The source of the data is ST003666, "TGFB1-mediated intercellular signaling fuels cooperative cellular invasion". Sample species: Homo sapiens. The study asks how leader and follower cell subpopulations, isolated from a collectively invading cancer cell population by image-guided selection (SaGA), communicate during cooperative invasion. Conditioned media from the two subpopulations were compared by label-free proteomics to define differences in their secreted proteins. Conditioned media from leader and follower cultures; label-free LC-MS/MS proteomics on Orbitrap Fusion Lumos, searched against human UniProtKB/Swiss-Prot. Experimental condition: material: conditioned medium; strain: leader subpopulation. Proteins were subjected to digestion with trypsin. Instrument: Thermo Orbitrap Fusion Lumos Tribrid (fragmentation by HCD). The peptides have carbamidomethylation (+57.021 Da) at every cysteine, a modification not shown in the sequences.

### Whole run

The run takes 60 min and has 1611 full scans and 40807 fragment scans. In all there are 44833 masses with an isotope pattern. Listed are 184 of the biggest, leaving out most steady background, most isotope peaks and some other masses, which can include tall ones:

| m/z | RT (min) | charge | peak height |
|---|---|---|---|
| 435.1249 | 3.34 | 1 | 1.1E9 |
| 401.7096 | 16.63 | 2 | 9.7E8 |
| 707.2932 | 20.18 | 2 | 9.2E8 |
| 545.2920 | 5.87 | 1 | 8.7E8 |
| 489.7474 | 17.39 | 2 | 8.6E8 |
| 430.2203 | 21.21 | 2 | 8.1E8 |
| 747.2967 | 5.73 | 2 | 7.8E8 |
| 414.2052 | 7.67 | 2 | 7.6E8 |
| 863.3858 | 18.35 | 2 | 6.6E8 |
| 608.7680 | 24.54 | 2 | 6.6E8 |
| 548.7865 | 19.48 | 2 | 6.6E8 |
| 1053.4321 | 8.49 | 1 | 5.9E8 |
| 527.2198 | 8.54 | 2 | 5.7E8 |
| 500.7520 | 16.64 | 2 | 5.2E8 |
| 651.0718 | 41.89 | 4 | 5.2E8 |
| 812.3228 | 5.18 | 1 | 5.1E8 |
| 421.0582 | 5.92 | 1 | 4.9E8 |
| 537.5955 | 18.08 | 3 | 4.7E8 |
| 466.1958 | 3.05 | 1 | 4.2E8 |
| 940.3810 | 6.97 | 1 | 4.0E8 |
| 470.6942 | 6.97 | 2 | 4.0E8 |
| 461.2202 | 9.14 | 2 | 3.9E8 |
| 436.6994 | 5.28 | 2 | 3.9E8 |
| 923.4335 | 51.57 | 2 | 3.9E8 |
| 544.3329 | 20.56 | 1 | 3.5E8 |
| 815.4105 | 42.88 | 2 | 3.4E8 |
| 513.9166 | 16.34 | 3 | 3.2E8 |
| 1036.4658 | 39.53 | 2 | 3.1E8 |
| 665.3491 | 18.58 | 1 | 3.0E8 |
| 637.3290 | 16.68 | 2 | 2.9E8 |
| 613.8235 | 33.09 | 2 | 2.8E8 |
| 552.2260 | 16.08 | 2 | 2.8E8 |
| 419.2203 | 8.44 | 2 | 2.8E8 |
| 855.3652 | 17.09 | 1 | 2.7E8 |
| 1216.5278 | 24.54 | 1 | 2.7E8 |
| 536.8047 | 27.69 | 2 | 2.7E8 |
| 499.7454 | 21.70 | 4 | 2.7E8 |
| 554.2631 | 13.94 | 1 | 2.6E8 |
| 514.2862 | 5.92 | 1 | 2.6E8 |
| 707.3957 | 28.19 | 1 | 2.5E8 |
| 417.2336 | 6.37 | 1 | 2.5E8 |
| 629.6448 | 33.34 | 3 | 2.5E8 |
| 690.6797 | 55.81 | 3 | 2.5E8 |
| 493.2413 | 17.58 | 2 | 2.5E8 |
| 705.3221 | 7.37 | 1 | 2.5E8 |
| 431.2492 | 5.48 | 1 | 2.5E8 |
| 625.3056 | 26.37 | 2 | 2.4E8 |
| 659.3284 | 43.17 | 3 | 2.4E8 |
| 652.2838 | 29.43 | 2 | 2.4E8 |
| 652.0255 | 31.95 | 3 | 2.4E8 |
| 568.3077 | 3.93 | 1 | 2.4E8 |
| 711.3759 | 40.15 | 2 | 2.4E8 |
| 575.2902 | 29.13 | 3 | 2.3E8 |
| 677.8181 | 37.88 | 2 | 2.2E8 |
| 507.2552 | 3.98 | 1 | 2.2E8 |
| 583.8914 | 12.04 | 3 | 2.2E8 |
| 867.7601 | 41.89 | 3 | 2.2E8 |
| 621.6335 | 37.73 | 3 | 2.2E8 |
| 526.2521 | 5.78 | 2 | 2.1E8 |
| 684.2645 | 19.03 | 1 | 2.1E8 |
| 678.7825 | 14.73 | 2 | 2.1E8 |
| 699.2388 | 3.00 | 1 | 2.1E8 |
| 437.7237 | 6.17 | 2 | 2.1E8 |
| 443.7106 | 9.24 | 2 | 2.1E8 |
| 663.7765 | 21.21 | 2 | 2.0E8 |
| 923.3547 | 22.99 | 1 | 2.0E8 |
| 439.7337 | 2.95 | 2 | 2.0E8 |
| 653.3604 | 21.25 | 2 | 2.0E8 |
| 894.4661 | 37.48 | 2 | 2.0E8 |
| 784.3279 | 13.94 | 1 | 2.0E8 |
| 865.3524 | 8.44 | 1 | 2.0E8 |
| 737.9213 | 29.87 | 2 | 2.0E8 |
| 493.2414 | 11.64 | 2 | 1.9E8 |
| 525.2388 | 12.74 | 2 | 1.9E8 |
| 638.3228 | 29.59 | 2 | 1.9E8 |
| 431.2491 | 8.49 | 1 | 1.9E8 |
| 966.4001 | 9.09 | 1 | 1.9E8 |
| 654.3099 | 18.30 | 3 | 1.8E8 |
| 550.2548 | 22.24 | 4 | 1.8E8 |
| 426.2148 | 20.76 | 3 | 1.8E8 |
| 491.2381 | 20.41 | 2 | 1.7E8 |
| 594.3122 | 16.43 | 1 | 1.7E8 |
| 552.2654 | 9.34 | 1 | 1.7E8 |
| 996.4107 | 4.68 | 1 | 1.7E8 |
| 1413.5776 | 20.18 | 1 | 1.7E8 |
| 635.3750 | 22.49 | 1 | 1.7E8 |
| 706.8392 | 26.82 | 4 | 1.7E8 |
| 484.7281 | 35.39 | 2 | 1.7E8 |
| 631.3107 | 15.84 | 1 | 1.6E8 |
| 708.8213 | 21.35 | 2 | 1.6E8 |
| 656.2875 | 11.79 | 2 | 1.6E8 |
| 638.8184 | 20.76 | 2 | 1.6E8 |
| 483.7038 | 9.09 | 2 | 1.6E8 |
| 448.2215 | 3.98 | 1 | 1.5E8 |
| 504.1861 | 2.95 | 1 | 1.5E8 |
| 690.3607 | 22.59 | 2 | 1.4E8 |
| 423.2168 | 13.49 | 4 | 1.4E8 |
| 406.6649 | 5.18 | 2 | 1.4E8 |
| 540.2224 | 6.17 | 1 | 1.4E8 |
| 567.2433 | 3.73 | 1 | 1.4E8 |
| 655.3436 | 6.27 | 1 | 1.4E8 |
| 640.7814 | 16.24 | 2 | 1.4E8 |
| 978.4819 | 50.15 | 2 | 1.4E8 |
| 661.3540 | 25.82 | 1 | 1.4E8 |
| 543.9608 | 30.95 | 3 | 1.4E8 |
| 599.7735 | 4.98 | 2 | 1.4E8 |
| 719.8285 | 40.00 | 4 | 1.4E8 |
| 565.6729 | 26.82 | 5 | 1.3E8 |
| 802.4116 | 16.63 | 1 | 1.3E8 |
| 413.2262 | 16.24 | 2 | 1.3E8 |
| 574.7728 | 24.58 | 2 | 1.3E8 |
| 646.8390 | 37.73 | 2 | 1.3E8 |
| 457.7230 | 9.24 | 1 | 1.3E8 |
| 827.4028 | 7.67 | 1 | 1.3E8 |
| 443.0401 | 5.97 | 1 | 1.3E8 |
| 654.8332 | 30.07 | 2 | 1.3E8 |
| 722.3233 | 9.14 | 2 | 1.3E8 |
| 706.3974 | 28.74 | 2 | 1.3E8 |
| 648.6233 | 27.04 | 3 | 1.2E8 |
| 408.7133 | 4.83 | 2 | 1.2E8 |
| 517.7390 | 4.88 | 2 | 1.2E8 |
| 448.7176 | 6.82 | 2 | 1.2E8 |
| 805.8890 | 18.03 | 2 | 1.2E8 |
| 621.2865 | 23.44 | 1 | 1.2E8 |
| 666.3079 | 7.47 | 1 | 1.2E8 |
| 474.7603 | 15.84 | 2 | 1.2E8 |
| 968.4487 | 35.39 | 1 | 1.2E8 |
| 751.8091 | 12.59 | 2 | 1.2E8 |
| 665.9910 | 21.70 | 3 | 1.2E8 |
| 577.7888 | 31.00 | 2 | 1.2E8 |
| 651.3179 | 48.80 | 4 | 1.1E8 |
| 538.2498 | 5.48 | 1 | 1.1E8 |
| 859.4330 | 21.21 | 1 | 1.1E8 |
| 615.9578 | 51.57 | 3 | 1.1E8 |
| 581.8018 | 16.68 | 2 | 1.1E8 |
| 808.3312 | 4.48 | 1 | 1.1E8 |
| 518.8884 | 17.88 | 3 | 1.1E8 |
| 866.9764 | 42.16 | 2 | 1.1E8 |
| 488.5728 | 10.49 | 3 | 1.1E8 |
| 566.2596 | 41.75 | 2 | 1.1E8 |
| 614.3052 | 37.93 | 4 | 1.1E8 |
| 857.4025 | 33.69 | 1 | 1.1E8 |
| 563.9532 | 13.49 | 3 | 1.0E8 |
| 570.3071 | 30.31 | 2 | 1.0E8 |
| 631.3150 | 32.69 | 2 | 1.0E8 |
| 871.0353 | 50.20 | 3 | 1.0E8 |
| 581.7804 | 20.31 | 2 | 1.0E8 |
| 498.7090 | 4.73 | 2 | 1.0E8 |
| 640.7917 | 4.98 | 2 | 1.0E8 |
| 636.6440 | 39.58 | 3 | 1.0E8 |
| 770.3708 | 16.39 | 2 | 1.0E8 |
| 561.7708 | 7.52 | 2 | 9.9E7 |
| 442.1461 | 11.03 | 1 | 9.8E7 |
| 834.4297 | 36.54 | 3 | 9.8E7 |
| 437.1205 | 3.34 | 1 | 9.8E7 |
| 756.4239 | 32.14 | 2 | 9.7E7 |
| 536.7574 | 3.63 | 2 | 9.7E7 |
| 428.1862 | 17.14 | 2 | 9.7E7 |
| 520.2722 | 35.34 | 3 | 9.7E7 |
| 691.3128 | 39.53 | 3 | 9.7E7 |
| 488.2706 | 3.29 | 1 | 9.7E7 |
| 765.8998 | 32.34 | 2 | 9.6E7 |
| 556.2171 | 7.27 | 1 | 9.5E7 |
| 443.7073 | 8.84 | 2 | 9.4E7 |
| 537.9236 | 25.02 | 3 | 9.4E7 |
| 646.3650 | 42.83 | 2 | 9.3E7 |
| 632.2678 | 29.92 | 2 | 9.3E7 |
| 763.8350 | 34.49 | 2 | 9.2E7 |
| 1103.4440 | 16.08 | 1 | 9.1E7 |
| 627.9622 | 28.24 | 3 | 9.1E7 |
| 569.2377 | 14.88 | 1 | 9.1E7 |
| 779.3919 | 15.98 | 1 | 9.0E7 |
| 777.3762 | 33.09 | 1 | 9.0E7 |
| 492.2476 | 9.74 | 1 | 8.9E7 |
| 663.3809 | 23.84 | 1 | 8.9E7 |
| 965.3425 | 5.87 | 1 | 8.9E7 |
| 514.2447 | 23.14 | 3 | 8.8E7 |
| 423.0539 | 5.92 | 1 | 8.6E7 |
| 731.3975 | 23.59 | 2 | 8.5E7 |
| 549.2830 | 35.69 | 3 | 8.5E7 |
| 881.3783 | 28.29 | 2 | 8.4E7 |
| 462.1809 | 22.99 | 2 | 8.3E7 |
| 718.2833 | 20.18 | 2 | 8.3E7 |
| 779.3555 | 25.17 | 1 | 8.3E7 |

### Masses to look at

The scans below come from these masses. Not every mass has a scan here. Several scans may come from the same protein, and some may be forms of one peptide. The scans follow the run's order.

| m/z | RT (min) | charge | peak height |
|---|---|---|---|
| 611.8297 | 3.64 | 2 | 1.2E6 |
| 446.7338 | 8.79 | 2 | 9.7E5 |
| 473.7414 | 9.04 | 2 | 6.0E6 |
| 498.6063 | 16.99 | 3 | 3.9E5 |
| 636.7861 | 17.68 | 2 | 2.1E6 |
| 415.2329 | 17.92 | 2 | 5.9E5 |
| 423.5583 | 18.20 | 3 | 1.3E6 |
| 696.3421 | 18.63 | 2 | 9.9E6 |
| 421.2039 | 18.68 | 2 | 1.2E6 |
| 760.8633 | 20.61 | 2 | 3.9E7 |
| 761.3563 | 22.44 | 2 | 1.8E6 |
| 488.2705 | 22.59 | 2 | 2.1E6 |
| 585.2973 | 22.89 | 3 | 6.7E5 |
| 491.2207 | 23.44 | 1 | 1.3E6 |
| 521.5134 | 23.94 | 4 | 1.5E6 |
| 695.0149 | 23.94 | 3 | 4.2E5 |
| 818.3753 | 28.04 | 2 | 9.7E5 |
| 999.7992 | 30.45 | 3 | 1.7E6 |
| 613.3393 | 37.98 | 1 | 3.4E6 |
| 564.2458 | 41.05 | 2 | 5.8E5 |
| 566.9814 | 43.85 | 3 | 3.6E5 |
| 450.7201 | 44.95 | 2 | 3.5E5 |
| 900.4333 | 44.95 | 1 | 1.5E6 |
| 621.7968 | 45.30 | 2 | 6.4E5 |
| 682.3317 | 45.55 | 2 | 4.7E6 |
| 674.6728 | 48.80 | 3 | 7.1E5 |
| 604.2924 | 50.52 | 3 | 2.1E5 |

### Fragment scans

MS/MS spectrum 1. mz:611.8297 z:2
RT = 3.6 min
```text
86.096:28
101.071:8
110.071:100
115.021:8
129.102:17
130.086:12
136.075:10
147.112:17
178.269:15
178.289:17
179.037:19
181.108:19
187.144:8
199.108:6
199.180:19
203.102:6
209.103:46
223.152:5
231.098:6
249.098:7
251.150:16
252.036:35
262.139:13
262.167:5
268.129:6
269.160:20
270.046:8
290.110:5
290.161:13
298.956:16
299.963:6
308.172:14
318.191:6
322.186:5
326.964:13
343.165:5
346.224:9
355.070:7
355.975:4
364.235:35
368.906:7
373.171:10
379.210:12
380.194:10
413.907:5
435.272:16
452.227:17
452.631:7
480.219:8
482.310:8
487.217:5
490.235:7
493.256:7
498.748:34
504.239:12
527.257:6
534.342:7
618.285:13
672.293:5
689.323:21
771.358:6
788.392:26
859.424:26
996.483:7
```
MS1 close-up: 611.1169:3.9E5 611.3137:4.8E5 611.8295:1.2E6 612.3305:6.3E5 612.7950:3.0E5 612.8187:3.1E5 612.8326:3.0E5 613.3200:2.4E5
Fragment matches:
* 86.10 = Imm-L/I
* 101.07 = Imm-Q
* 110.07 = Imm-H
* 129.10 = y1-H2O+
* 130.09 = y1-NH3+
* 147.11 = y1+
* 181.11 = HA-CO internal
* 199.18 = a2+
* 209.10 = HA internal
* 251.15 = IH internal
* 262.14 = y2+
* 308.17 = HAV internal
* 322.19 = IHA internal
* 346.22 = b3-H2O+
* 364.24 = b3+
* 373.17 = y3-NH3+
* 379.21 = HAVA internal
* 435.27 = b4+
* 487.22 = y4-NH3+
* 490.24 = y9-NH3++
* 498.75 = y9++
* 504.24 = y4+
* 534.34 = b5+
* 618.29 = y5+
* 672.29 = y6-NH3+
* 689.32 = y6+
* 771.36 = y7-NH3+
* 788.39 = y7+
* 859.42 = y8+
* 996.48 = y9+
Assignment: LIHAVANNQDK
Certainty: 99%

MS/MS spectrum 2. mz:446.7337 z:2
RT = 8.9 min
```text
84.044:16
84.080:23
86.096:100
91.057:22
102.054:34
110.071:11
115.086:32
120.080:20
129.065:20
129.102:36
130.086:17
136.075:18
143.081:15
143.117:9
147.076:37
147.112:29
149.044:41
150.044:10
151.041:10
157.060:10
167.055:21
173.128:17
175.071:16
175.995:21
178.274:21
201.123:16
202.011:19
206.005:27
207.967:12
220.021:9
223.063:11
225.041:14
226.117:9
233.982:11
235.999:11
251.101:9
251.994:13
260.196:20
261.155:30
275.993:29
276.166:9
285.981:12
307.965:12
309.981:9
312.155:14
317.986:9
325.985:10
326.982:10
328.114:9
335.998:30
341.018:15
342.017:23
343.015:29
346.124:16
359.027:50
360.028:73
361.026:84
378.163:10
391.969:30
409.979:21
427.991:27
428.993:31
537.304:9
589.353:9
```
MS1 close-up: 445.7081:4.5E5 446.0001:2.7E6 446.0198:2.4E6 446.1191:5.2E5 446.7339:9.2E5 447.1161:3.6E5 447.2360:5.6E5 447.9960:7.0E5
Fragment matches:
* 84.04 = Imm-E-H2O
* 84.08 = Imm-K-NH3
* 86.10 = Imm-L/I
* 102.05 = Imm-E
* 129.10 = y1-H2O+
* 130.09 = y1-NH3+
* 147.08 = a2+
* 147.11 = y1+
* 157.06 = b2-H2O+
* 175.07 = b2+
* 260.20 = y2+
* 589.35 = y5+
Assignment: SSEDTLLK
Certainty: 60%

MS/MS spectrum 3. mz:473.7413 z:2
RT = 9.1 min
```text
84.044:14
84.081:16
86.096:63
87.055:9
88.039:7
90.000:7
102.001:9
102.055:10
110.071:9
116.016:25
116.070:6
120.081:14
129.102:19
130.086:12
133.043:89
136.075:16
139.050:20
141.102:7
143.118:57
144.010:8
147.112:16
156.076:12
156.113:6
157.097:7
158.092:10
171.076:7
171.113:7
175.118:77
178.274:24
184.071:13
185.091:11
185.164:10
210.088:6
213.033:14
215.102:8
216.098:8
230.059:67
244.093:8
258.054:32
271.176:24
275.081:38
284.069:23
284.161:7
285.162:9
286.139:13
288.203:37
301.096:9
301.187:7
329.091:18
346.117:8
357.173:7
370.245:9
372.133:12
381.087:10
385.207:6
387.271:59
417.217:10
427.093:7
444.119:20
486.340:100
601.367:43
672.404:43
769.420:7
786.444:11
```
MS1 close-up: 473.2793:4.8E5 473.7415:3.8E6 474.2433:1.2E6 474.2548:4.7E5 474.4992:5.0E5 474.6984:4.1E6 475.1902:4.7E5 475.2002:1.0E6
Fragment matches:
* 86.10 = Imm-L/I
* 87.06 = Imm-N
* 88.04 = Imm-D
* 133.04 = a1+
* 158.09 = y1-NH3+
* 175.12 = y1+
* 215.10 = DV internal
* 258.05 = b2-NH3+
* 271.18 = y2-NH3+
* 275.08 = b2+
* 286.14 = ADV internal
* 288.20 = y2+
* 301.19 = y5++
* 329.09 = b3-NH3+
* 346.12 = b3+
* 370.25 = y3-NH3+
* 385.21 = ADVV internal
* 387.27 = y3+
* 444.12 = b4-NH3+
* 486.34 = y4+
* 601.37 = y5+
* 672.40 = y6+
* 769.42 = y7-NH3+
* 786.44 = y7+
Assignment: CNADVVIR
Certainty: 99%

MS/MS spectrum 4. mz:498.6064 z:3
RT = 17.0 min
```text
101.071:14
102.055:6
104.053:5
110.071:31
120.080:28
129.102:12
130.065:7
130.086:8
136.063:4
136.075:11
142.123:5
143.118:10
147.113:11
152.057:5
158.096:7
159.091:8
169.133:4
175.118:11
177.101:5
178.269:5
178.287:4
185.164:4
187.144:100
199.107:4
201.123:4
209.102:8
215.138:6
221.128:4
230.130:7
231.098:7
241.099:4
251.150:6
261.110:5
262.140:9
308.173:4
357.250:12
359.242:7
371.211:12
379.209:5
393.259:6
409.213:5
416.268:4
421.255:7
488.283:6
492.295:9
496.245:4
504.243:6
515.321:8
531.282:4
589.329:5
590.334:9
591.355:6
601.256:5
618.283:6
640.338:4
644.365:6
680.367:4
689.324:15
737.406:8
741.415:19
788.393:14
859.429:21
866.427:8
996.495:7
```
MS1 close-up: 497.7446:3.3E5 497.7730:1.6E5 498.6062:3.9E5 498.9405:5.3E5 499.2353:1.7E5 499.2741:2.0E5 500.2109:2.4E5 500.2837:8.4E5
Compared with scan 1, the neutral mass is about 271.15 Da heavier. Shared peaks include that scan's y1+, y2+, y4+, y5+, y6+, y7+, y8+ and y9+.
Fragment matches:
* 101.07 = Imm-Q
* 110.07 = Imm-H
* 129.10 = y1-H2O+
* 130.09 = y1-NH3+
* 147.11 = y1+
* 187.14 = a2+
* 209.10 = HA internal
* 215.14 = b2+
* 251.15 = IH internal
* 262.14 = y2+
* 308.17 = HAV internal
* 379.21 = HAVA internal
* 421.26 = GLIH internal
* 504.24 = y4+
* 601.26 = y5-NH3+
* 618.28 = y5+
* 640.34 = y12++
* 689.32 = y6+
* 788.39 = y7+
* 859.43 = y8+
* 996.50 = y9+
Assignment: TIGLIHAVANNQDK
Certainty: 99%

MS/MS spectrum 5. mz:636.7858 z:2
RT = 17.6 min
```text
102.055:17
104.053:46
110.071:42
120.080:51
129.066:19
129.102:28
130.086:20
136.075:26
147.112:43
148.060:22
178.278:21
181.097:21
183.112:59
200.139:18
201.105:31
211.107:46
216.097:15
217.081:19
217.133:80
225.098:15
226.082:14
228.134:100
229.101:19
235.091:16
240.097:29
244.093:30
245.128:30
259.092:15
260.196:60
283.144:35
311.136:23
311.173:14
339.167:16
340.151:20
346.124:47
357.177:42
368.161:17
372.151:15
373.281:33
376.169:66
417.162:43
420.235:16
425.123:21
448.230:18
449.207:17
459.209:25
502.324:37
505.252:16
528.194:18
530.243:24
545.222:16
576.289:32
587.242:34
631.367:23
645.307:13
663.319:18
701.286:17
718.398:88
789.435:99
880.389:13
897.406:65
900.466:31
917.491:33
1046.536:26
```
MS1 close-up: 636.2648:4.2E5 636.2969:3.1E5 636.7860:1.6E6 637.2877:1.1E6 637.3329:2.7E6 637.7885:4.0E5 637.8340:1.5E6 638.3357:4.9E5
Fragment matches:
* 102.06 = Imm-E
* 104.05 = Imm-M
* 110.07 = Imm-H
* 120.08 = Imm-F
* 148.06 = y1+
* 201.11 = a2+
* 216.10 = GAS internal
* 217.08 = y2-H2O+
* 229.10 = b2+
* 235.09 = y2+
* 311.17 = PVN internal
* 376.17 = b3+
* 448.23 = PVNH internal
* 449.21 = y9++
* 505.25 = PVNHG internal
* 576.29 = PVNHGA internal
* 587.24 = y6+
* 701.29 = y7+
* 897.41 = y9+
Assignment: MPFPVNHGASSE
Certainty: 99%

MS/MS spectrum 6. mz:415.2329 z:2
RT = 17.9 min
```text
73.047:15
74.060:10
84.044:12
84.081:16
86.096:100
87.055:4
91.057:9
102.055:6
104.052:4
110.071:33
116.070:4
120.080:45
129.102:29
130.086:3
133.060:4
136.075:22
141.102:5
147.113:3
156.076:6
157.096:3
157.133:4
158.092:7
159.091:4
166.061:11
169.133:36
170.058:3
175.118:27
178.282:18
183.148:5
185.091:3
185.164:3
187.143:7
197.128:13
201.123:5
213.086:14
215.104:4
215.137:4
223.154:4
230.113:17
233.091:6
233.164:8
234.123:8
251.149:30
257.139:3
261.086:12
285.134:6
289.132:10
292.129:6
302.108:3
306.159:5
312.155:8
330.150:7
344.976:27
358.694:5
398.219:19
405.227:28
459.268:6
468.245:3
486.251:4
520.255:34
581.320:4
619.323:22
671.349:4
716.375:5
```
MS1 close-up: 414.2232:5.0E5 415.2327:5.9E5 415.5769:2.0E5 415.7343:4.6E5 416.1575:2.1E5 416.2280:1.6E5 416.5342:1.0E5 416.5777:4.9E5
Fragment matches:
* 86.10 = Imm-L/I
* 104.05 = Imm-M
* 158.09 = y1-NH3+
* 175.12 = y1+
* 183.15 = a2+
* 289.13 = y2-NH3+
* 306.16 = y2+
* 312.16 = PVD internal
* 358.69 = y6++
* 405.23 = y3+
* 520.26 = y4+
* 619.32 = y5+
* 716.38 = y6+
Assignment: IPVDVMR
Certainty: 99%

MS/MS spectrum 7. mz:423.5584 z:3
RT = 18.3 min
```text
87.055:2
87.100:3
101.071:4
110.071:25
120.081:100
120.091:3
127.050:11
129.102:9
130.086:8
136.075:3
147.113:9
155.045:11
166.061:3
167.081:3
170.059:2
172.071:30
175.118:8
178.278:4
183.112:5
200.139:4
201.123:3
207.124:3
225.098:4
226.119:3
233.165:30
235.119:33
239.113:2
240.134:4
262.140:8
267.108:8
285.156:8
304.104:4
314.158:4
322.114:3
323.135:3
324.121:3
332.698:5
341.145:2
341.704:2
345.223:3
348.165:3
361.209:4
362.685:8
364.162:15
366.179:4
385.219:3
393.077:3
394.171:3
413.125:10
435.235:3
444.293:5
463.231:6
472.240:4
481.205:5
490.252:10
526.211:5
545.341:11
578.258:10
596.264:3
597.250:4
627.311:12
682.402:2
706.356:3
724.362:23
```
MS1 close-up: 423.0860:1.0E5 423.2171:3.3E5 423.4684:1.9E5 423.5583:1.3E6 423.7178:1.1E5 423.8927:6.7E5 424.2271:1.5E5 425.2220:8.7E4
Fragment matches:
* 87.06 = Imm-N
* 110.07 = Imm-H
* 120.08 = Imm-F
* 129.10 = y1-H2O+
* 130.09 = y1-NH3+
* 147.11 = y1+
* 172.07 = GN internal
* 207.12 = PH-CO internal
* 233.17 = a2+
* 235.12 = PH internal
* 239.11 = HE-CO internal
* 262.14 = y2+
* 267.11 = HE internal
* 285.16 = IGN internal
* 314.16 = y5++
* 348.17 = HEV-H2O internal
* 361.21 = y3+
* 362.69 = y6++
* 364.16 = PHE internal
* 366.18 = HEV internal
* 463.23 = PHEV internal
* 472.24 = y4-H2O+
* 481.21 = HEVD internal
* 490.25 = y4+
* 578.26 = PHEVD internal
* 627.31 = y5+
* 706.36 = y6-H2O+
* 724.36 = y6+
Assignment: FIGNLPHEVDK
Certainty: 99%

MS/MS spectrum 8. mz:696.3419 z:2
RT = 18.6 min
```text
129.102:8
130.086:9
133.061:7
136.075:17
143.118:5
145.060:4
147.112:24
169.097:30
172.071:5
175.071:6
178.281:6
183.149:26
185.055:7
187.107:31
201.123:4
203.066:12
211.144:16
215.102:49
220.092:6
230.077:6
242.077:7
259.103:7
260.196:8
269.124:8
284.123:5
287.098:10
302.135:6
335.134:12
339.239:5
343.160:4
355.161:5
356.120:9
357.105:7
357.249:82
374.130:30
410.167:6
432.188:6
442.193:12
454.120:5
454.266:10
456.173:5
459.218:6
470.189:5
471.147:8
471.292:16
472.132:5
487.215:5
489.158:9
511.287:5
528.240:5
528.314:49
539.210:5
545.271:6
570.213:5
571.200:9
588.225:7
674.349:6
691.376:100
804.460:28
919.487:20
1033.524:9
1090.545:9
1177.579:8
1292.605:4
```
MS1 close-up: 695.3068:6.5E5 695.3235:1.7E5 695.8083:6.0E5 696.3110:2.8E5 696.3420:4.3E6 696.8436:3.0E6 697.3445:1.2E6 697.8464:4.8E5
Fragment matches:
* 129.10 = y1-H2O+
* 130.09 = y1-NH3+
* 136.08 = Imm-Y
* 145.06 = SG internal
* 147.11 = y1+
* 172.07 = GN internal
* 175.07 = DS-CO internal
* 183.15 = PI-CO internal
* 185.06 = DS-H2O internal
* 187.11 = a2+
* 203.07 = DS internal
* 211.14 = PI internal
* 215.10 = b2+
* 230.08 = ND internal
* 259.10 = SGN internal
* 260.20 = y2+
* 269.12 = GNP internal
* 284.12 = b3-H2O+
* 287.10 = GND internal
* 302.14 = b3+
* 335.13 = YGN internal
* 339.24 = y3-H2O+
* 343.16 = NDI internal
* 357.25 = y3+
* 374.13 = DSGN internal
* 432.19 = YGNP internal
* 454.27 = y4-NH3+
* 456.17 = b5-NH3+
* 471.29 = y4+
* 511.29 = y5-NH3+
* 528.31 = y5+
* 570.21 = b6-H2O+
* 571.20 = b6-NH3+
* 588.23 = b6+
* 674.35 = y6-NH3+
* 691.38 = y6+
* 804.46 = y7+
* 919.49 = y8+
* 1033.52 = y9+
* 1090.55 = y10+
* 1177.58 = y11+
* 1292.61 = y12+
Assignment: VDSGNDIYGNPIK
Certainty: 99%

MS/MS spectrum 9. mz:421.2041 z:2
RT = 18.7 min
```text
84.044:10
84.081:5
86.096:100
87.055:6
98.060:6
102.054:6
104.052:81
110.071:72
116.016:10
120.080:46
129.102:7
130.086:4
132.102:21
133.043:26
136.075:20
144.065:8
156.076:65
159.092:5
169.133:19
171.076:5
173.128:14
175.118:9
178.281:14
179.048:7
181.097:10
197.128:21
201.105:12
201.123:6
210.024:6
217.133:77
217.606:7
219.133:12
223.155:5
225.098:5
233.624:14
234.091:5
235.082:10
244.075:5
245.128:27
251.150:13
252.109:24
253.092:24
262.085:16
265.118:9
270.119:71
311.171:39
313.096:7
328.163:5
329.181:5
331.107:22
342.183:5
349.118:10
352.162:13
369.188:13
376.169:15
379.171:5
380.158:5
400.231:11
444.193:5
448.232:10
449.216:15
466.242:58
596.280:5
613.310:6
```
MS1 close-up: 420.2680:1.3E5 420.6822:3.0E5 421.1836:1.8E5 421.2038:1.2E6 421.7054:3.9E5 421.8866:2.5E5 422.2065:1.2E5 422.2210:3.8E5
Relative to scan 5, this peptide measures about 431.16 Da lighter. Recurring here: scan 5's b3+. Shifted by that mass, divided by the ion's charge: that scan's y6+ to 156.08 (y1+ here), y7+ to 270.12 (y2+ here), y9+ to 466.24 (y4+ here), y9++ to 233.62 (y4++ here).
Fragment matches:
* 87.06 = Imm-N
* 104.05 = Imm-M
* 110.07 = Imm-H
* 120.08 = Imm-F
* 156.08 = y1+
* 169.13 = PV-CO internal
* 197.13 = PV internal
* 201.11 = a2+
* 217.13 = PF-CO internal
* 233.62 = y4++
* 245.13 = PF internal
* 252.11 = y2-H2O+
* 253.09 = y2-NH3+
* 270.12 = y2+
* 311.17 = PVN internal
* 342.18 = PFP internal
* 352.16 = y3-NH3+
* 369.19 = y3+
* 376.17 = b3+
* 448.23 = y4-H2O+
* 449.22 = y4-NH3+
* 466.24 = y4+
* 596.28 = y5-NH3+
* 613.31 = y5+
Assignment: MPFPVNH
Certainty: 98%

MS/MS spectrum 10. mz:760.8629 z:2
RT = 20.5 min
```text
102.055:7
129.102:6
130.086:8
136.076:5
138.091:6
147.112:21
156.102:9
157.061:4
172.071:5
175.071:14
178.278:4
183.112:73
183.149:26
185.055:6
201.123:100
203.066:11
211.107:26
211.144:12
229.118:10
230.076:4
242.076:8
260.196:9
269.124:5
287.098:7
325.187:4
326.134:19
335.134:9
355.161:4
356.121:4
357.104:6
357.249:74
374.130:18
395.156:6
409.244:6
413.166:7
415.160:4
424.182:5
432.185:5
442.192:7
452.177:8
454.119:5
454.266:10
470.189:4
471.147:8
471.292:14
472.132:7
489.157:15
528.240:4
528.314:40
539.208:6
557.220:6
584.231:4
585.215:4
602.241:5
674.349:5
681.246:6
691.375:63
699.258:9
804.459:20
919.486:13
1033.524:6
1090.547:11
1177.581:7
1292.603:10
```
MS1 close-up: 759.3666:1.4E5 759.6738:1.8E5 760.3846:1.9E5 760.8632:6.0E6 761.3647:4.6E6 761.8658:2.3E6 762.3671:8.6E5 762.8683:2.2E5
Against scan 8, the neutral mass is about 129.04 Da heavier. Shared peaks include that scan's y5+, y6+, y7+, y8+, y9+, y10+, y11+ and y12+.
Fragment matches:
* 102.06 = a1+
* 129.10 = y1-H2O+
* 130.09 = y1-NH3+
* 136.08 = Imm-Y
* 147.11 = y1+
* 172.07 = GN internal
* 175.07 = DS-CO internal
* 183.15 = PI-CO internal
* 185.06 = DS-H2O internal
* 201.12 = a2+
* 203.07 = DS internal
* 211.11 = b2-H2O+
* 211.14 = PI internal
* 229.12 = b2+
* 230.08 = ND internal
* 260.20 = y2+
* 269.12 = GNP internal
* 287.10 = GND internal
* 325.19 = NPI internal
* 326.13 = b3-H2O+
* 335.13 = YGN internal
* 357.25 = y3+
* 374.13 = DSGN internal
* 413.17 = b4-H2O+
* 432.19 = YGNP internal
* 454.27 = y4-NH3+
* 470.19 = b5-H2O+
* 471.29 = y4+
* 528.31 = y5+
* 584.23 = b6-H2O+
* 585.22 = b6-NH3+
* 602.24 = b6+
* 674.35 = y6-NH3+
* 691.38 = y6+
* 699.26 = b7-H2O+
* 804.46 = y7+
* 919.49 = y8+
* 1033.52 = y9+
* 1090.55 = y10+
* 1177.58 = y11+
* 1292.60 = y12+
Assignment: EVDSGNDIYGNPIK
Certainty: 99%

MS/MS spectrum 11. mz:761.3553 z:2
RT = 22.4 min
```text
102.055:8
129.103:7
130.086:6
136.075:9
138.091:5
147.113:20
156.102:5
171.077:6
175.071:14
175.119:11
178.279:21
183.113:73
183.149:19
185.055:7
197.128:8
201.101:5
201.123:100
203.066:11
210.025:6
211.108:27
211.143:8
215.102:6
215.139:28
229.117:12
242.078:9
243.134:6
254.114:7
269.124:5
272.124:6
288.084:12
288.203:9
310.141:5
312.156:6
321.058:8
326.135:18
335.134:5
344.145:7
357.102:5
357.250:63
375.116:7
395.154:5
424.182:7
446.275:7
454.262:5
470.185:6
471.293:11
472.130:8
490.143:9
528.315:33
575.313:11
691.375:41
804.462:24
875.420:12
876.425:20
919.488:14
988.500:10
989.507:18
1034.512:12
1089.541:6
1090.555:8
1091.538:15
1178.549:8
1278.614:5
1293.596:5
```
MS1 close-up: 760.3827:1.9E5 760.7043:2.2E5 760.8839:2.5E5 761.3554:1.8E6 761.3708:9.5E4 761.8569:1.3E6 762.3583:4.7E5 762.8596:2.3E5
Compared with scan 10, the neutral mass is about 0.98 Da heavier. The peaks in common include that scan's b2+, y1+, y3+, y4+, y5+, y6+, y7+ and y8+. Moved by the same mass: that scan's y9+ to 1034.51, y10+ to 1091.54, y12+ to 1293.60.
Fragment matches:
* 102.06 = a1+
* 129.10 = y1-H2O+
* 130.09 = y1-NH3+
* 136.08 = Imm-Y
* 147.11 = y1+
* 175.07 = DS-CO internal
* 183.15 = PI-CO internal
* 185.06 = DS-H2O internal
* 201.12 = a2+
* 203.07 = DS internal
* 211.11 = b2-H2O+
* 211.14 = PI internal
* 215.10 = VD internal
* 229.12 = b2+
* 269.12 = GNP internal
* 288.08 = GN[+0.9840]D internal
* 326.14 = b3-H2O+
* 335.13 = YGN internal
* 344.15 = b3+
* 357.25 = y3+
* 375.12 = DSGN[+0.9840] internal
* 454.26 = y4-NH3+
* 470.19 = b5-H2O+
* 471.29 = y4+
* 528.32 = y5+
* 691.38 = y6+
* 804.46 = y7+
* 919.49 = y8+
* 1034.51 = y9+
* 1091.54 = y10+
* 1293.60 = y12+
Assignment: EVDSGN[+0.9840]DIYGNPIK
Certainty: 99%

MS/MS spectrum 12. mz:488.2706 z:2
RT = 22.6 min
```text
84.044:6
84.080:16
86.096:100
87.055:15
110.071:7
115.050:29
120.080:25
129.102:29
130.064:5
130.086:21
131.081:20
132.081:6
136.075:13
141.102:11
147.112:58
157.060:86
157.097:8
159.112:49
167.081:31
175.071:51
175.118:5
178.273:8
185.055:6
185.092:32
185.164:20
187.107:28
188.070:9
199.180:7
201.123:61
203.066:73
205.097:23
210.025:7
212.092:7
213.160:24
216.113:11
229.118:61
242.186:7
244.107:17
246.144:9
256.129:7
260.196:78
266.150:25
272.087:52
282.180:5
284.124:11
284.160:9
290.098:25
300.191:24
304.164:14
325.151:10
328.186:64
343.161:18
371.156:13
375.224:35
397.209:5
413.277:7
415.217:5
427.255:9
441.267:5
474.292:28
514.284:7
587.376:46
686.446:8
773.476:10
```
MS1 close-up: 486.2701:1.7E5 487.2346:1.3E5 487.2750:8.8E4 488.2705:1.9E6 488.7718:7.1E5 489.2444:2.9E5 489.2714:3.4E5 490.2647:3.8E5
Fragment matches:
* 84.08 = Imm-K-NH3
* 86.10 = Imm-L/I
* 129.10 = y1-H2O+
* 130.09 = y1-NH3+
* 147.11 = y1+
* 175.07 = a2+
* 185.06 = b2-H2O+
* 203.07 = b2+
* 242.19 = y2-H2O+
* 260.20 = y2+
* 272.09 = b3-H2O+
* 282.18 = SVL-H2O internal
* 290.10 = b3+
* 300.19 = SVL internal
* 328.19 = LVD internal
* 371.16 = b4-H2O+
* 375.22 = y3+
* 415.22 = DSVL internal
* 427.26 = VLVD internal
* 441.27 = LVDI internal
* 474.29 = y4+
* 587.38 = y5+
* 686.45 = y6+
* 773.48 = y7+
Assignment: SDSVLVDIK
Certainty: 99%

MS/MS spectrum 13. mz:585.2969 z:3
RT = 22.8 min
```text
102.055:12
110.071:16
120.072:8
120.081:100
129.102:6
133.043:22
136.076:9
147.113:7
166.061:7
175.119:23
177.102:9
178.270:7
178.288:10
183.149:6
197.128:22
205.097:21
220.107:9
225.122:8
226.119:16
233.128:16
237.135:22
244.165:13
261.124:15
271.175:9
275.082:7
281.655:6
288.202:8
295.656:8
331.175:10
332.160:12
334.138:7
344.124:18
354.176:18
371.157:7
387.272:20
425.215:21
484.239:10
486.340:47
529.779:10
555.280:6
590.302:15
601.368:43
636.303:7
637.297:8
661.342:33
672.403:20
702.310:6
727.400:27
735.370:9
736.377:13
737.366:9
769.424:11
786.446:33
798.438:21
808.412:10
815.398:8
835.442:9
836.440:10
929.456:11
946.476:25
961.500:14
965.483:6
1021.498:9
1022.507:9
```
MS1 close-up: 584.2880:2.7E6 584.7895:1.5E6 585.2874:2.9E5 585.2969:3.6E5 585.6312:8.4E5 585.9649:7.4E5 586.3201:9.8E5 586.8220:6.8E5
Compared with scan 3, this peptide measures about 807.40 Da heavier. Shared peaks include scan 3's y1+, y2+, y3+, y4+, y5+, y6+ and y7+.
Fragment matches:
* 110.07 = Imm-H
* 120.08 = Imm-F
* 133.04 = Imm-C(cam)
* 175.12 = y1+
* 226.12 = PQ internal
* 237.14 = b2+
* 271.18 = y2-NH3+
* 275.08 = CN internal
* 288.20 = y2+
* 295.66 = b5++
* 331.18 = b6++
* 354.18 = PQQ internal
* 387.27 = y3+
* 425.22 = PQQA internal
* 486.34 = y4+
* 590.30 = b5+
* 601.37 = y5+
* 661.34 = b6+
* 672.40 = y6+
* 769.42 = y7-NH3+
* 786.45 = y7+
* 808.41 = b7+
* 929.46 = y8-NH3+
* 946.48 = y8+
Assignment: VHPQQAFCNADVVIR
Certainty: 99%

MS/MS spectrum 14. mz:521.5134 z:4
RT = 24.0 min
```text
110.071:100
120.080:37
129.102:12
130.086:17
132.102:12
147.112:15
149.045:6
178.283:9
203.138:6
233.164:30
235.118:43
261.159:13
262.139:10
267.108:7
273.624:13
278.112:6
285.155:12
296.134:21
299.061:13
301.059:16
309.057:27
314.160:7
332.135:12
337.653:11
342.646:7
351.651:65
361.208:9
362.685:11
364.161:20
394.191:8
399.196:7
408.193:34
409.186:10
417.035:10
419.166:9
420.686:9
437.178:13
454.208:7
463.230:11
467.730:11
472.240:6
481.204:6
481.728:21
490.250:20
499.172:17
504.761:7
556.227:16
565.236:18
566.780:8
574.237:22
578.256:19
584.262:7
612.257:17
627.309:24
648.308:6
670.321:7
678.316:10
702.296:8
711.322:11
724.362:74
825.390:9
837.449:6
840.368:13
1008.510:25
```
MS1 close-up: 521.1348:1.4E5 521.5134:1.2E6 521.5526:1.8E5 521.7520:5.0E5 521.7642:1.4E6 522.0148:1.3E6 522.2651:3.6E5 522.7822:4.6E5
Compared with scan 7, this peptide measures about 814.37 Da heavier. The peaks in common include that scan's y1+, y2+, y3+, y4+, y5+, y5++, y6+ and y6++.
Fragment matches:
* 110.07 = Imm-H
* 120.08 = Imm-F
* 129.10 = y1-H2O+
* 130.09 = y1-NH3+
* 147.11 = y1+
* 233.16 = LF-CO internal
* 235.12 = b2+
* 261.16 = LF internal
* 262.14 = y2+
* 267.11 = HE internal
* 285.16 = IGN internal
* 314.16 = y5++
* 332.14 = b3-H2O+
* 342.65 = b6-H2O++
* 351.65 = b6++
* 361.21 = y3+
* 362.69 = y6++
* 364.16 = PHE internal
* 408.19 = b7++
* 419.17 = b4-H2O+
* 437.18 = b4+
* 463.23 = PHEV internal
* 467.73 = y8-NH3++
* 472.24 = y4-H2O+
* 481.20 = HEVD internal
* 481.73 = b8++
* 490.25 = y4+
* 504.76 = y9++
* 556.23 = b5-H2O+
* 565.24 = PDSHQ internal
* 566.78 = b10++
* 574.24 = b5+
* 578.26 = PHEVD internal
* 627.31 = y5+
* 678.32 = PDSHQL internal
* 702.30 = b6+
* 724.36 = y6+
* 837.45 = y7+
* 1008.51 = y9+
Assignment: HPDSHQLFIGNLPHEVDK
Certainty: 99%

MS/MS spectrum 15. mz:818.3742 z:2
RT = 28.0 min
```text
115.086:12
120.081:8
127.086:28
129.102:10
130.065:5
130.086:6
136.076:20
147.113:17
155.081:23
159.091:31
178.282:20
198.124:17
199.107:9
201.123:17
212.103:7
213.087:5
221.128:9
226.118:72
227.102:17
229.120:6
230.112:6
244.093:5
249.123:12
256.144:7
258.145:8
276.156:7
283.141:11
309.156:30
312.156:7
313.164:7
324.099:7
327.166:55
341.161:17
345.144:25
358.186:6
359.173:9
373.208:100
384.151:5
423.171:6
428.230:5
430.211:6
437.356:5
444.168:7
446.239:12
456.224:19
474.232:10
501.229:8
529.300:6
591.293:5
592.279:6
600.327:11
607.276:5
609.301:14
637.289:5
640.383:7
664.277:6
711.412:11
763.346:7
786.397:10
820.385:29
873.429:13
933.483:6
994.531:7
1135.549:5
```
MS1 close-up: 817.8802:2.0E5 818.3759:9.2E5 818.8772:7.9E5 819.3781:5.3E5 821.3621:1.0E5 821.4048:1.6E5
Fragment matches:
* 127.09 = a2+
* 129.10 = y1-H2O+
* 130.09 = y1-NH3+
* 136.08 = Imm-Y
* 147.11 = y1+
* 155.08 = b2+
* 159.09 = Imm-W
* 258.15 = y2-H2O+
* 276.16 = y2+
* 313.16 = a3+
* 341.16 = b3+
* 373.21 = y3+
* 423.17 = CYV internal
* 444.17 = PWC internal
* 529.30 = y5+
* 600.33 = y6+
* 786.40 = y8+
* 873.43 = y9+
* 1135.55 = y11+
Assignment: GPWCYVSGEAGVPEK
Certainty: 99%

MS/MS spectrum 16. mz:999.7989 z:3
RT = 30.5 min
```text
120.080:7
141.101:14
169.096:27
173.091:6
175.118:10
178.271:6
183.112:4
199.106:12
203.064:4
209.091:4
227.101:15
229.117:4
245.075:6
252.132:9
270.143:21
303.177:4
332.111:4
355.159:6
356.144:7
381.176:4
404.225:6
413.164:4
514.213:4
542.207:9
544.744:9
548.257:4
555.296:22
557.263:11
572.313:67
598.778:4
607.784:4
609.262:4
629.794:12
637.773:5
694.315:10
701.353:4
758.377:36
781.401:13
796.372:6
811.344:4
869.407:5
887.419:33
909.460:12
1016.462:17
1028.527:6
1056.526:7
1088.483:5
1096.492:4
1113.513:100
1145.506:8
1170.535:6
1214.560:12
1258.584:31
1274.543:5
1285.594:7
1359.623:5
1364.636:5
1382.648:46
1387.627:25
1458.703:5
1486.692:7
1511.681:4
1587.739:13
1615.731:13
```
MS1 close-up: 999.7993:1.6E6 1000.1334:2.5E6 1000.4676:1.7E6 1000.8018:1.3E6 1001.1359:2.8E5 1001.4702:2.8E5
Fragment matches:
* 120.08 = Imm-F
* 141.10 = PA-CO internal
* 169.10 = PA internal
* 173.09 = AT internal
* 175.12 = y1+
* 199.11 = TP internal
* 203.06 = SD internal
* 209.09 = PE-H2O internal
* 227.10 = PE internal
* 229.12 = EV internal
* 245.08 = DE internal
* 252.13 = PAT-H2O internal
* 270.14 = PAT internal
* 303.18 = y2+
* 355.16 = PEQ internal
* 356.14 = PEE internal
* 404.23 = y3+
* 413.16 = PEEG internal
* 542.21 = PEEGE internal
* 548.26 = y10-H2O++
* 557.26 = y10++
* 572.31 = y5+
* 598.78 = y11-H2O++
* 607.78 = y11++
* 629.79 = b11++
* 694.32 = b12++
* 701.35 = y6+
* 758.38 = y7+
* 781.40 = b7+
* 869.41 = y8-H2O+
* 887.42 = y8+
* 909.46 = b8+
* 1016.46 = y9+
* 1028.53 = a9+
* 1056.53 = b9+
* 1096.49 = y10-NH3+
* 1113.51 = y10+
* 1214.56 = y11+
* 1258.58 = b11+
* 1285.59 = y12+
* 1359.62 = a12+
* 1364.64 = y13-H2O+
* 1382.65 = y13+
* 1387.63 = b12+
* 1458.70 = a13+
* 1486.69 = b13+
* 1511.68 = y14+
* 1587.74 = a14+
* 1615.73 = b14+
Assignment: IGPMRPEQFSDEVEPATPEEGEPATQR
Certainty: 99%

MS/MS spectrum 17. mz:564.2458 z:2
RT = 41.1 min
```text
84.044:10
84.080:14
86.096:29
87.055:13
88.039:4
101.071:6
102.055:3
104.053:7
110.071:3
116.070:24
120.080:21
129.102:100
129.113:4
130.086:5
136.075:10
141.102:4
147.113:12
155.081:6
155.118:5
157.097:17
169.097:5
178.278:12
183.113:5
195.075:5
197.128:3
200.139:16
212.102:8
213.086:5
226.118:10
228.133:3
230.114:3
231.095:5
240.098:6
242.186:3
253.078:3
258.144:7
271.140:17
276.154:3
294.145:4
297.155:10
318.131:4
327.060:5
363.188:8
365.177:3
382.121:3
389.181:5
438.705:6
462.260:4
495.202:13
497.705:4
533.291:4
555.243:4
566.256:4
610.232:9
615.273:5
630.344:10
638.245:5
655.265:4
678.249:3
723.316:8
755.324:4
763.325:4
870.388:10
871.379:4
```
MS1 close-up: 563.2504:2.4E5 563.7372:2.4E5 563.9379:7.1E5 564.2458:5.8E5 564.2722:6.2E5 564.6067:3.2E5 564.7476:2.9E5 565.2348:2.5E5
Fragment matches:
* 84.04 = Imm-E-H2O
* 86.10 = Imm-L/I
* 88.04 = Imm-D
* 101.07 = a1+
* 102.06 = Imm-E
* 116.07 = y1+
* 120.08 = Imm-F
* 213.09 = y2-H2O+
* 230.11 = a2+
* 231.10 = y2+
* 240.10 = b2-H2O+
* 382.12 = y3+
* 495.20 = y4+
* 555.24 = prec-H2O++
* 610.23 = y5+
* 615.27 = b5-H2O+
* 723.32 = y6+
* 870.39 = y7+
Assignment: QEFLDIEDP with a sodium ion in place of a proton (+21.982 Da); the site is not settled
Certainty: 90%

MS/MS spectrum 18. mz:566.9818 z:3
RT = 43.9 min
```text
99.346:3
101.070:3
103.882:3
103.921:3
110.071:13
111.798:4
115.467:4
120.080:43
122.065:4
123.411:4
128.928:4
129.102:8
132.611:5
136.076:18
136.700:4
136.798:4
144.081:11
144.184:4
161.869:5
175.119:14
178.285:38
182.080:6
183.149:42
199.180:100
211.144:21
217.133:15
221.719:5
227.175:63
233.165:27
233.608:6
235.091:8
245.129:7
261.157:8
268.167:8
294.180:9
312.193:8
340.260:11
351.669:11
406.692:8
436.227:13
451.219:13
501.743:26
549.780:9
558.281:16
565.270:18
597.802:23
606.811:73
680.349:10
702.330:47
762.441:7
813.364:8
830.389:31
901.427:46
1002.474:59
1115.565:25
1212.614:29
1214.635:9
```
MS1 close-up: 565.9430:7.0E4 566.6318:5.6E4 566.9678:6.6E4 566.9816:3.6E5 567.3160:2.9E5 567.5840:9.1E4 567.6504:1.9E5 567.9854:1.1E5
Fragment matches:
* 101.07 = Imm-Q
* 110.07 = Imm-H
* 120.08 = Imm-F
* 175.12 = y1+
* 183.15 = PL-CO internal
* 199.18 = a2+
* 211.14 = PL internal
* 217.13 = FP-CO internal
* 227.18 = b2+
* 233.17 = LF-CO internal
* 245.13 = FP internal
* 261.16 = LF internal
* 294.18 = PLT-H2O internal
* 312.19 = PLT internal
* 340.26 = b3+
* 351.67 = y5++
* 406.69 = y6-H2O++
* 436.23 = y3+
* 451.22 = y7++
* 501.74 = y8++
* 549.78 = y9-NH3++
* 558.28 = y9++
* 565.27 = y4+
* 597.80 = y10-H2O++
* 606.81 = y10++
* 680.35 = y11++
* 702.33 = y5+
* 813.36 = y6-NH3+
* 830.39 = y6+
* 901.43 = y7+
* 1002.47 = y8+
* 1115.57 = y9+
* 1212.61 = y10+
Assignment: LLLFPLTAQHENFR
Certainty: 99%

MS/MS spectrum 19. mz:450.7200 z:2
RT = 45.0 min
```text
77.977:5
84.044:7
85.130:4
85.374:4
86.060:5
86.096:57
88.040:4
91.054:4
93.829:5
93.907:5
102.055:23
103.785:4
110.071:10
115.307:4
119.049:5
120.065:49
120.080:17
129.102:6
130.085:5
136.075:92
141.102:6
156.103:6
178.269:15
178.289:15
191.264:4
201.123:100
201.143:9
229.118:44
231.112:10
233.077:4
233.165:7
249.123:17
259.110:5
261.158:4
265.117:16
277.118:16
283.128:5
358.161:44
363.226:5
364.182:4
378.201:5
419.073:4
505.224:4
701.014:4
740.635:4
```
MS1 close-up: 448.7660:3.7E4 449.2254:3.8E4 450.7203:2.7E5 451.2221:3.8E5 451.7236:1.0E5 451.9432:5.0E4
Fragment matches:
* 84.04 = Imm-E-H2O
* 86.10 = Imm-L/I
* 88.04 = a1+
* 102.06 = y1-H2O+
* 120.07 = y1+
* 120.08 = Imm-F
* 136.08 = Imm-Y
* 201.12 = a2+
* 229.12 = b2+
* 233.17 = FI-CO internal
* 249.12 = EF-CO internal
* 259.11 = EF-H2O internal
* 261.16 = FI internal
* 265.12 = y2-H2O+
* 277.12 = EF internal
* 283.13 = y2+
* 358.16 = b3+
* 378.20 = y3-H2O+
* 505.22 = b4+
Assignment: DIEFIYT
Certainty: 95%

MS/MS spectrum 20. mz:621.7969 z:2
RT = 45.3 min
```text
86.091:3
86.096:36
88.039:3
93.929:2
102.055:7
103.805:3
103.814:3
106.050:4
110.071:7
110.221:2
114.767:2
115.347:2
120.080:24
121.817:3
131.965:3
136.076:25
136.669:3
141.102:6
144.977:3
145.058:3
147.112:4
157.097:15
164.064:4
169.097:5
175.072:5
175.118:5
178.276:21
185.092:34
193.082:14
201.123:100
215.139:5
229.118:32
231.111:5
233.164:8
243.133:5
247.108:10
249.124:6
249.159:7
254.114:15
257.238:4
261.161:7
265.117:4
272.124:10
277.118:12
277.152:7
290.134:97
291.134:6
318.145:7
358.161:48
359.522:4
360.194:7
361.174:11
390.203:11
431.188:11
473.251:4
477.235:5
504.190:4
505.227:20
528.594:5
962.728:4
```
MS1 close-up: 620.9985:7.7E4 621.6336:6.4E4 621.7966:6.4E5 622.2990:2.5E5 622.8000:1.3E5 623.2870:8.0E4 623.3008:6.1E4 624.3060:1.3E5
Against scan 19, the neutral mass is about 342.15 Da heavier. Shared peaks include that scan's b2+, b3+ and b4+.
Fragment matches:
* 86.10 = Imm-L/I
* 88.04 = a1+
* 102.06 = Imm-E
* 106.05 = y1+
* 120.08 = Imm-F
* 136.08 = Imm-Y
* 141.10 = AP-CO internal
* 157.10 = PS-CO internal
* 169.10 = AP internal
* 175.07 = y2-H2O+
* 185.09 = PS internal
* 193.08 = y2+
* 201.12 = a2+
* 215.14 = IE-CO internal
* 229.12 = b2+
* 233.16 = FI-CO internal
* 243.13 = IE internal
* 247.11 = YT-H2O internal
* 249.12 = EF-CO internal
* 249.16 = IY-CO internal
* 261.16 = FI internal
* 265.12 = YT internal
* 272.12 = y3-H2O+
* 277.12 = EF internal
* 277.15 = IY internal
* 290.13 = y3+
* 358.16 = b3+
* 361.17 = y4+
* 390.20 = IEF internal
* 477.24 = a4+
* 505.23 = b4+
Assignment: DIEFIYTAPSS
Certainty: 99%

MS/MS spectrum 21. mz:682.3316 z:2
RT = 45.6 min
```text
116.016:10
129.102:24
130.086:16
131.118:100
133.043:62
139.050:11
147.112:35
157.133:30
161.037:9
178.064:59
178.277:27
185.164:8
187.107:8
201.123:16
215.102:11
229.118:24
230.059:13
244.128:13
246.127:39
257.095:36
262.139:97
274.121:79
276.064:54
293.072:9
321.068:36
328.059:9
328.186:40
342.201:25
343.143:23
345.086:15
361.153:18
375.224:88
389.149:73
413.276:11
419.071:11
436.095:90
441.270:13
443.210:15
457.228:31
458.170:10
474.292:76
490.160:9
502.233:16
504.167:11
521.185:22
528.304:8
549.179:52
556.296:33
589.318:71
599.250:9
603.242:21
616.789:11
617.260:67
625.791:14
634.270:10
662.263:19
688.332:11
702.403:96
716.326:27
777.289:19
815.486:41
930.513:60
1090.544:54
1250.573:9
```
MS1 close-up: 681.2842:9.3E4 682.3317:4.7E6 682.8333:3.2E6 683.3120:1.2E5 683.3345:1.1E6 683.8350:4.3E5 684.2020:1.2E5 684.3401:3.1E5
Fragment matches:
* 129.10 = y1-H2O+
* 130.09 = y1-NH3+
* 133.04 = Imm-C(cam)
* 147.11 = y1+
* 187.11 = DV-CO internal
* 201.12 = DI-CO internal
* 215.10 = DV internal
* 229.12 = DI internal
* 244.13 = y2-H2O+
* 246.13 = a2+
* 262.14 = y2+
* 274.12 = b2+
* 276.06 = CD internal
* 293.07 = CC-CO internal
* 321.07 = CC internal
* 328.19 = LDV internal
* 342.20 = DIL internal
* 375.22 = y3+
* 389.15 = CDI internal
* 436.10 = CCD internal
* 441.27 = ILDV internal
* 443.21 = DVLD internal
* 457.23 = DILD internal
* 474.29 = y4+
* 502.23 = CDIL internal
* 521.19 = a4+
* 549.18 = b4+
* 589.32 = y5+
* 616.79 = y10-H2O++
* 625.79 = y10++
* 634.27 = a5+
* 662.26 = b5+
* 702.40 = y6+
* 815.49 = y7+
* 930.51 = y8+
* 1090.54 = y9+
* 1250.57 = y10+
Assignment: ICCDILDVLDK
Certainty: 99%

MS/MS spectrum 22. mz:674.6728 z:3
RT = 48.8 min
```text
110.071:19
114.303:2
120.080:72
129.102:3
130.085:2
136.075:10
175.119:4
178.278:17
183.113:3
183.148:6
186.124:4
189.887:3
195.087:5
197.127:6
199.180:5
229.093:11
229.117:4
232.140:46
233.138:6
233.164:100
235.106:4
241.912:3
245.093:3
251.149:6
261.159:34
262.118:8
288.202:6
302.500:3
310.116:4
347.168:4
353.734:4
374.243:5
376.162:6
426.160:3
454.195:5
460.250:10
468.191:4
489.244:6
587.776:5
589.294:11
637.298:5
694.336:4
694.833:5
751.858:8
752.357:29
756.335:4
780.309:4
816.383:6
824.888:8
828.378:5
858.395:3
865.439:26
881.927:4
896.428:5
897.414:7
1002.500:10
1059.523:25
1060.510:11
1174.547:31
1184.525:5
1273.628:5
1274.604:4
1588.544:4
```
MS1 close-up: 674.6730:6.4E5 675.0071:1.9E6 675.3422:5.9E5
Fragment matches:
* 110.07 = Imm-H
* 120.08 = Imm-F
* 136.08 = Imm-Y
* 175.12 = y1+
* 195.09 = GH internal
* 229.09 = NN internal
* 229.12 = LD internal
* 232.14 = y2+
* 233.16 = a2+
* 251.15 = HL internal
* 261.16 = b2+
* 262.12 = FN internal
* 310.12 = DGH internal
* 347.17 = y3+
* 374.24 = b3+
* 376.16 = FNN internal
* 460.25 = y4+
* 489.24 = LFNN internal
* 587.78 = y10++
* 589.29 = y5+
* 694.34 = y12++
* 694.83 = y12++ isotope
* 752.36 = y6+
* 816.38 = y14-NH3++
* 824.89 = y14++
* 865.44 = y7+
* 1002.50 = y8+
* 1059.52 = y9+
* 1174.55 = y10+
* 1273.63 = y11+
Assignment: FILFNNVDGHLYELDGR
Certainty: 99%

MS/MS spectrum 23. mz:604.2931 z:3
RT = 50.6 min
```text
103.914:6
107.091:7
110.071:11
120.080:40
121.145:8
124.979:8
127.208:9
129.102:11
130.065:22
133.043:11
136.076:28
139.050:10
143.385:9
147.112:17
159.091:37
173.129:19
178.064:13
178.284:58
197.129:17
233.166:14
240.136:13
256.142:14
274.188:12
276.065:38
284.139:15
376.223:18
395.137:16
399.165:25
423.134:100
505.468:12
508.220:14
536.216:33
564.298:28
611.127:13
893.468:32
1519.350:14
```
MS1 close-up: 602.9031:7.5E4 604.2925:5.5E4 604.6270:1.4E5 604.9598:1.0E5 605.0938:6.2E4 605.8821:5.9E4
Fragment matches:
* 120.08 = Imm-F
* 129.10 = y1-H2O+
* 133.04 = a1+
* 147.11 = y1+
* 159.09 = Imm-W
* 197.13 = VP internal
* 276.07 = b2+
* 284.14 = PW internal
* 376.22 = y3+
* 395.14 = a3+
* 399.17 = PWD internal
* 423.13 = b3+
* 508.22 = a4+
* 536.22 = b4+
* 564.30 = y5+
* 893.47 = y8+
Assignment: CDFIVPWDTLSTTQK
Certainty: 99%

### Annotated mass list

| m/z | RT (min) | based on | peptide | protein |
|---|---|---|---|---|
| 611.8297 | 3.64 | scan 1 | LIHAVANNQDK | UCHL1 |
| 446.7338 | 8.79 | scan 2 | SSEDTLLK (uncertain) | UCHL1, if the peptide is right |
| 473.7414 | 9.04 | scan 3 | CNADVVIR | TIMP2 |
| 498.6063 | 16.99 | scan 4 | TIGLIHAVANNQDK | UCHL1 |
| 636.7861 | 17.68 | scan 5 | MPFPVNHGASSE | UCHL1 |
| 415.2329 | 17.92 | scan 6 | IPVDVMR | PARK7 |
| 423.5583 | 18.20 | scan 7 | FIGNLPHEVDK | G3BP1 |
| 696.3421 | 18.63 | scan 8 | VDSGNDIYGNPIK | TIMP2 |
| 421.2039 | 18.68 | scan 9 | MPFPVNH | UCHL1 |
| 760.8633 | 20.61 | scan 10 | EVDSGNDIYGNPIK | TIMP2 |
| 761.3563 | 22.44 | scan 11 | EVDSGN[+0.9840]DIYGNPIK | TIMP2 |
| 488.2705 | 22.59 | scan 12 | SDSVLVDIK | CCT5 |
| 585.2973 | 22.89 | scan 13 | VHPQQAFCNADVVIR | TIMP2 |
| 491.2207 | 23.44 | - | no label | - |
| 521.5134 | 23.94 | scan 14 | HPDSHQLFIGNLPHEVDK | G3BP1 |
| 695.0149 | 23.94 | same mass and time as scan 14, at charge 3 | HPDSHQLFIGNLPHEVDK | G3BP1 |
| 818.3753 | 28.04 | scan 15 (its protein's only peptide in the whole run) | GPWCYVSGEAGVPEK | PIK3IP1 (rests on one peptide) |
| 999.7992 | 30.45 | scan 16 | IGPMRPEQFSDEVEPATPEEGEPATQR | GAGE12G (or a close relative) |
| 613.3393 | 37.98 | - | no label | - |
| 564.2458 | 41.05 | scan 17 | QEFLDIEDP with a sodium ion in place of a proton (+21.982 Da) (unlocalised) | TIMP2 |
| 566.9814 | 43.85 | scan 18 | LLLFPLTAQHENFR | UCHL1 |
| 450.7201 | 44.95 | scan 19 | DIEFIYT | TIMP2 |
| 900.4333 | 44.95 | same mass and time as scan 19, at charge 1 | DIEFIYT | TIMP2 |
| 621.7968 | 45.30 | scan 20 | DIEFIYTAPSS | TIMP2 |
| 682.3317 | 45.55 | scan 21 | ICCDILDVLDK | YWHAE |
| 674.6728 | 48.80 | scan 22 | FILFNNVDGHLYELDGR | UCHL1 |
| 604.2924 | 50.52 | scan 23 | CDFIVPWDTLSTTQK | TIMP2 |

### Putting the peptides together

- Scans 1, 4, 5, 9, 18 and 22: 6 peptides of Ubiquitin carboxyl-terminal hydrolase isozyme L1 (UCHL1, P09936). These scans cover residues 50-63, 92-105 and 162-190 of its 223 residues. Scan 2 may belong here too.
- Scans 3, 8, 10, 11, 13, 17, 19, 20 and 23: 8 peptides of Metalloproteinase inhibitor 2 (TIMP2, P16035). These scans cover residues 32-46, 54-67, 85-95, 127-141 and 212-220 of its 220 residues.
- Scans 7 and 14: 2 peptides of Ras GTPase-activating protein-binding protein 1 (G3BP1, Q13283). These scans cover residues 336-353 of its 466 residues.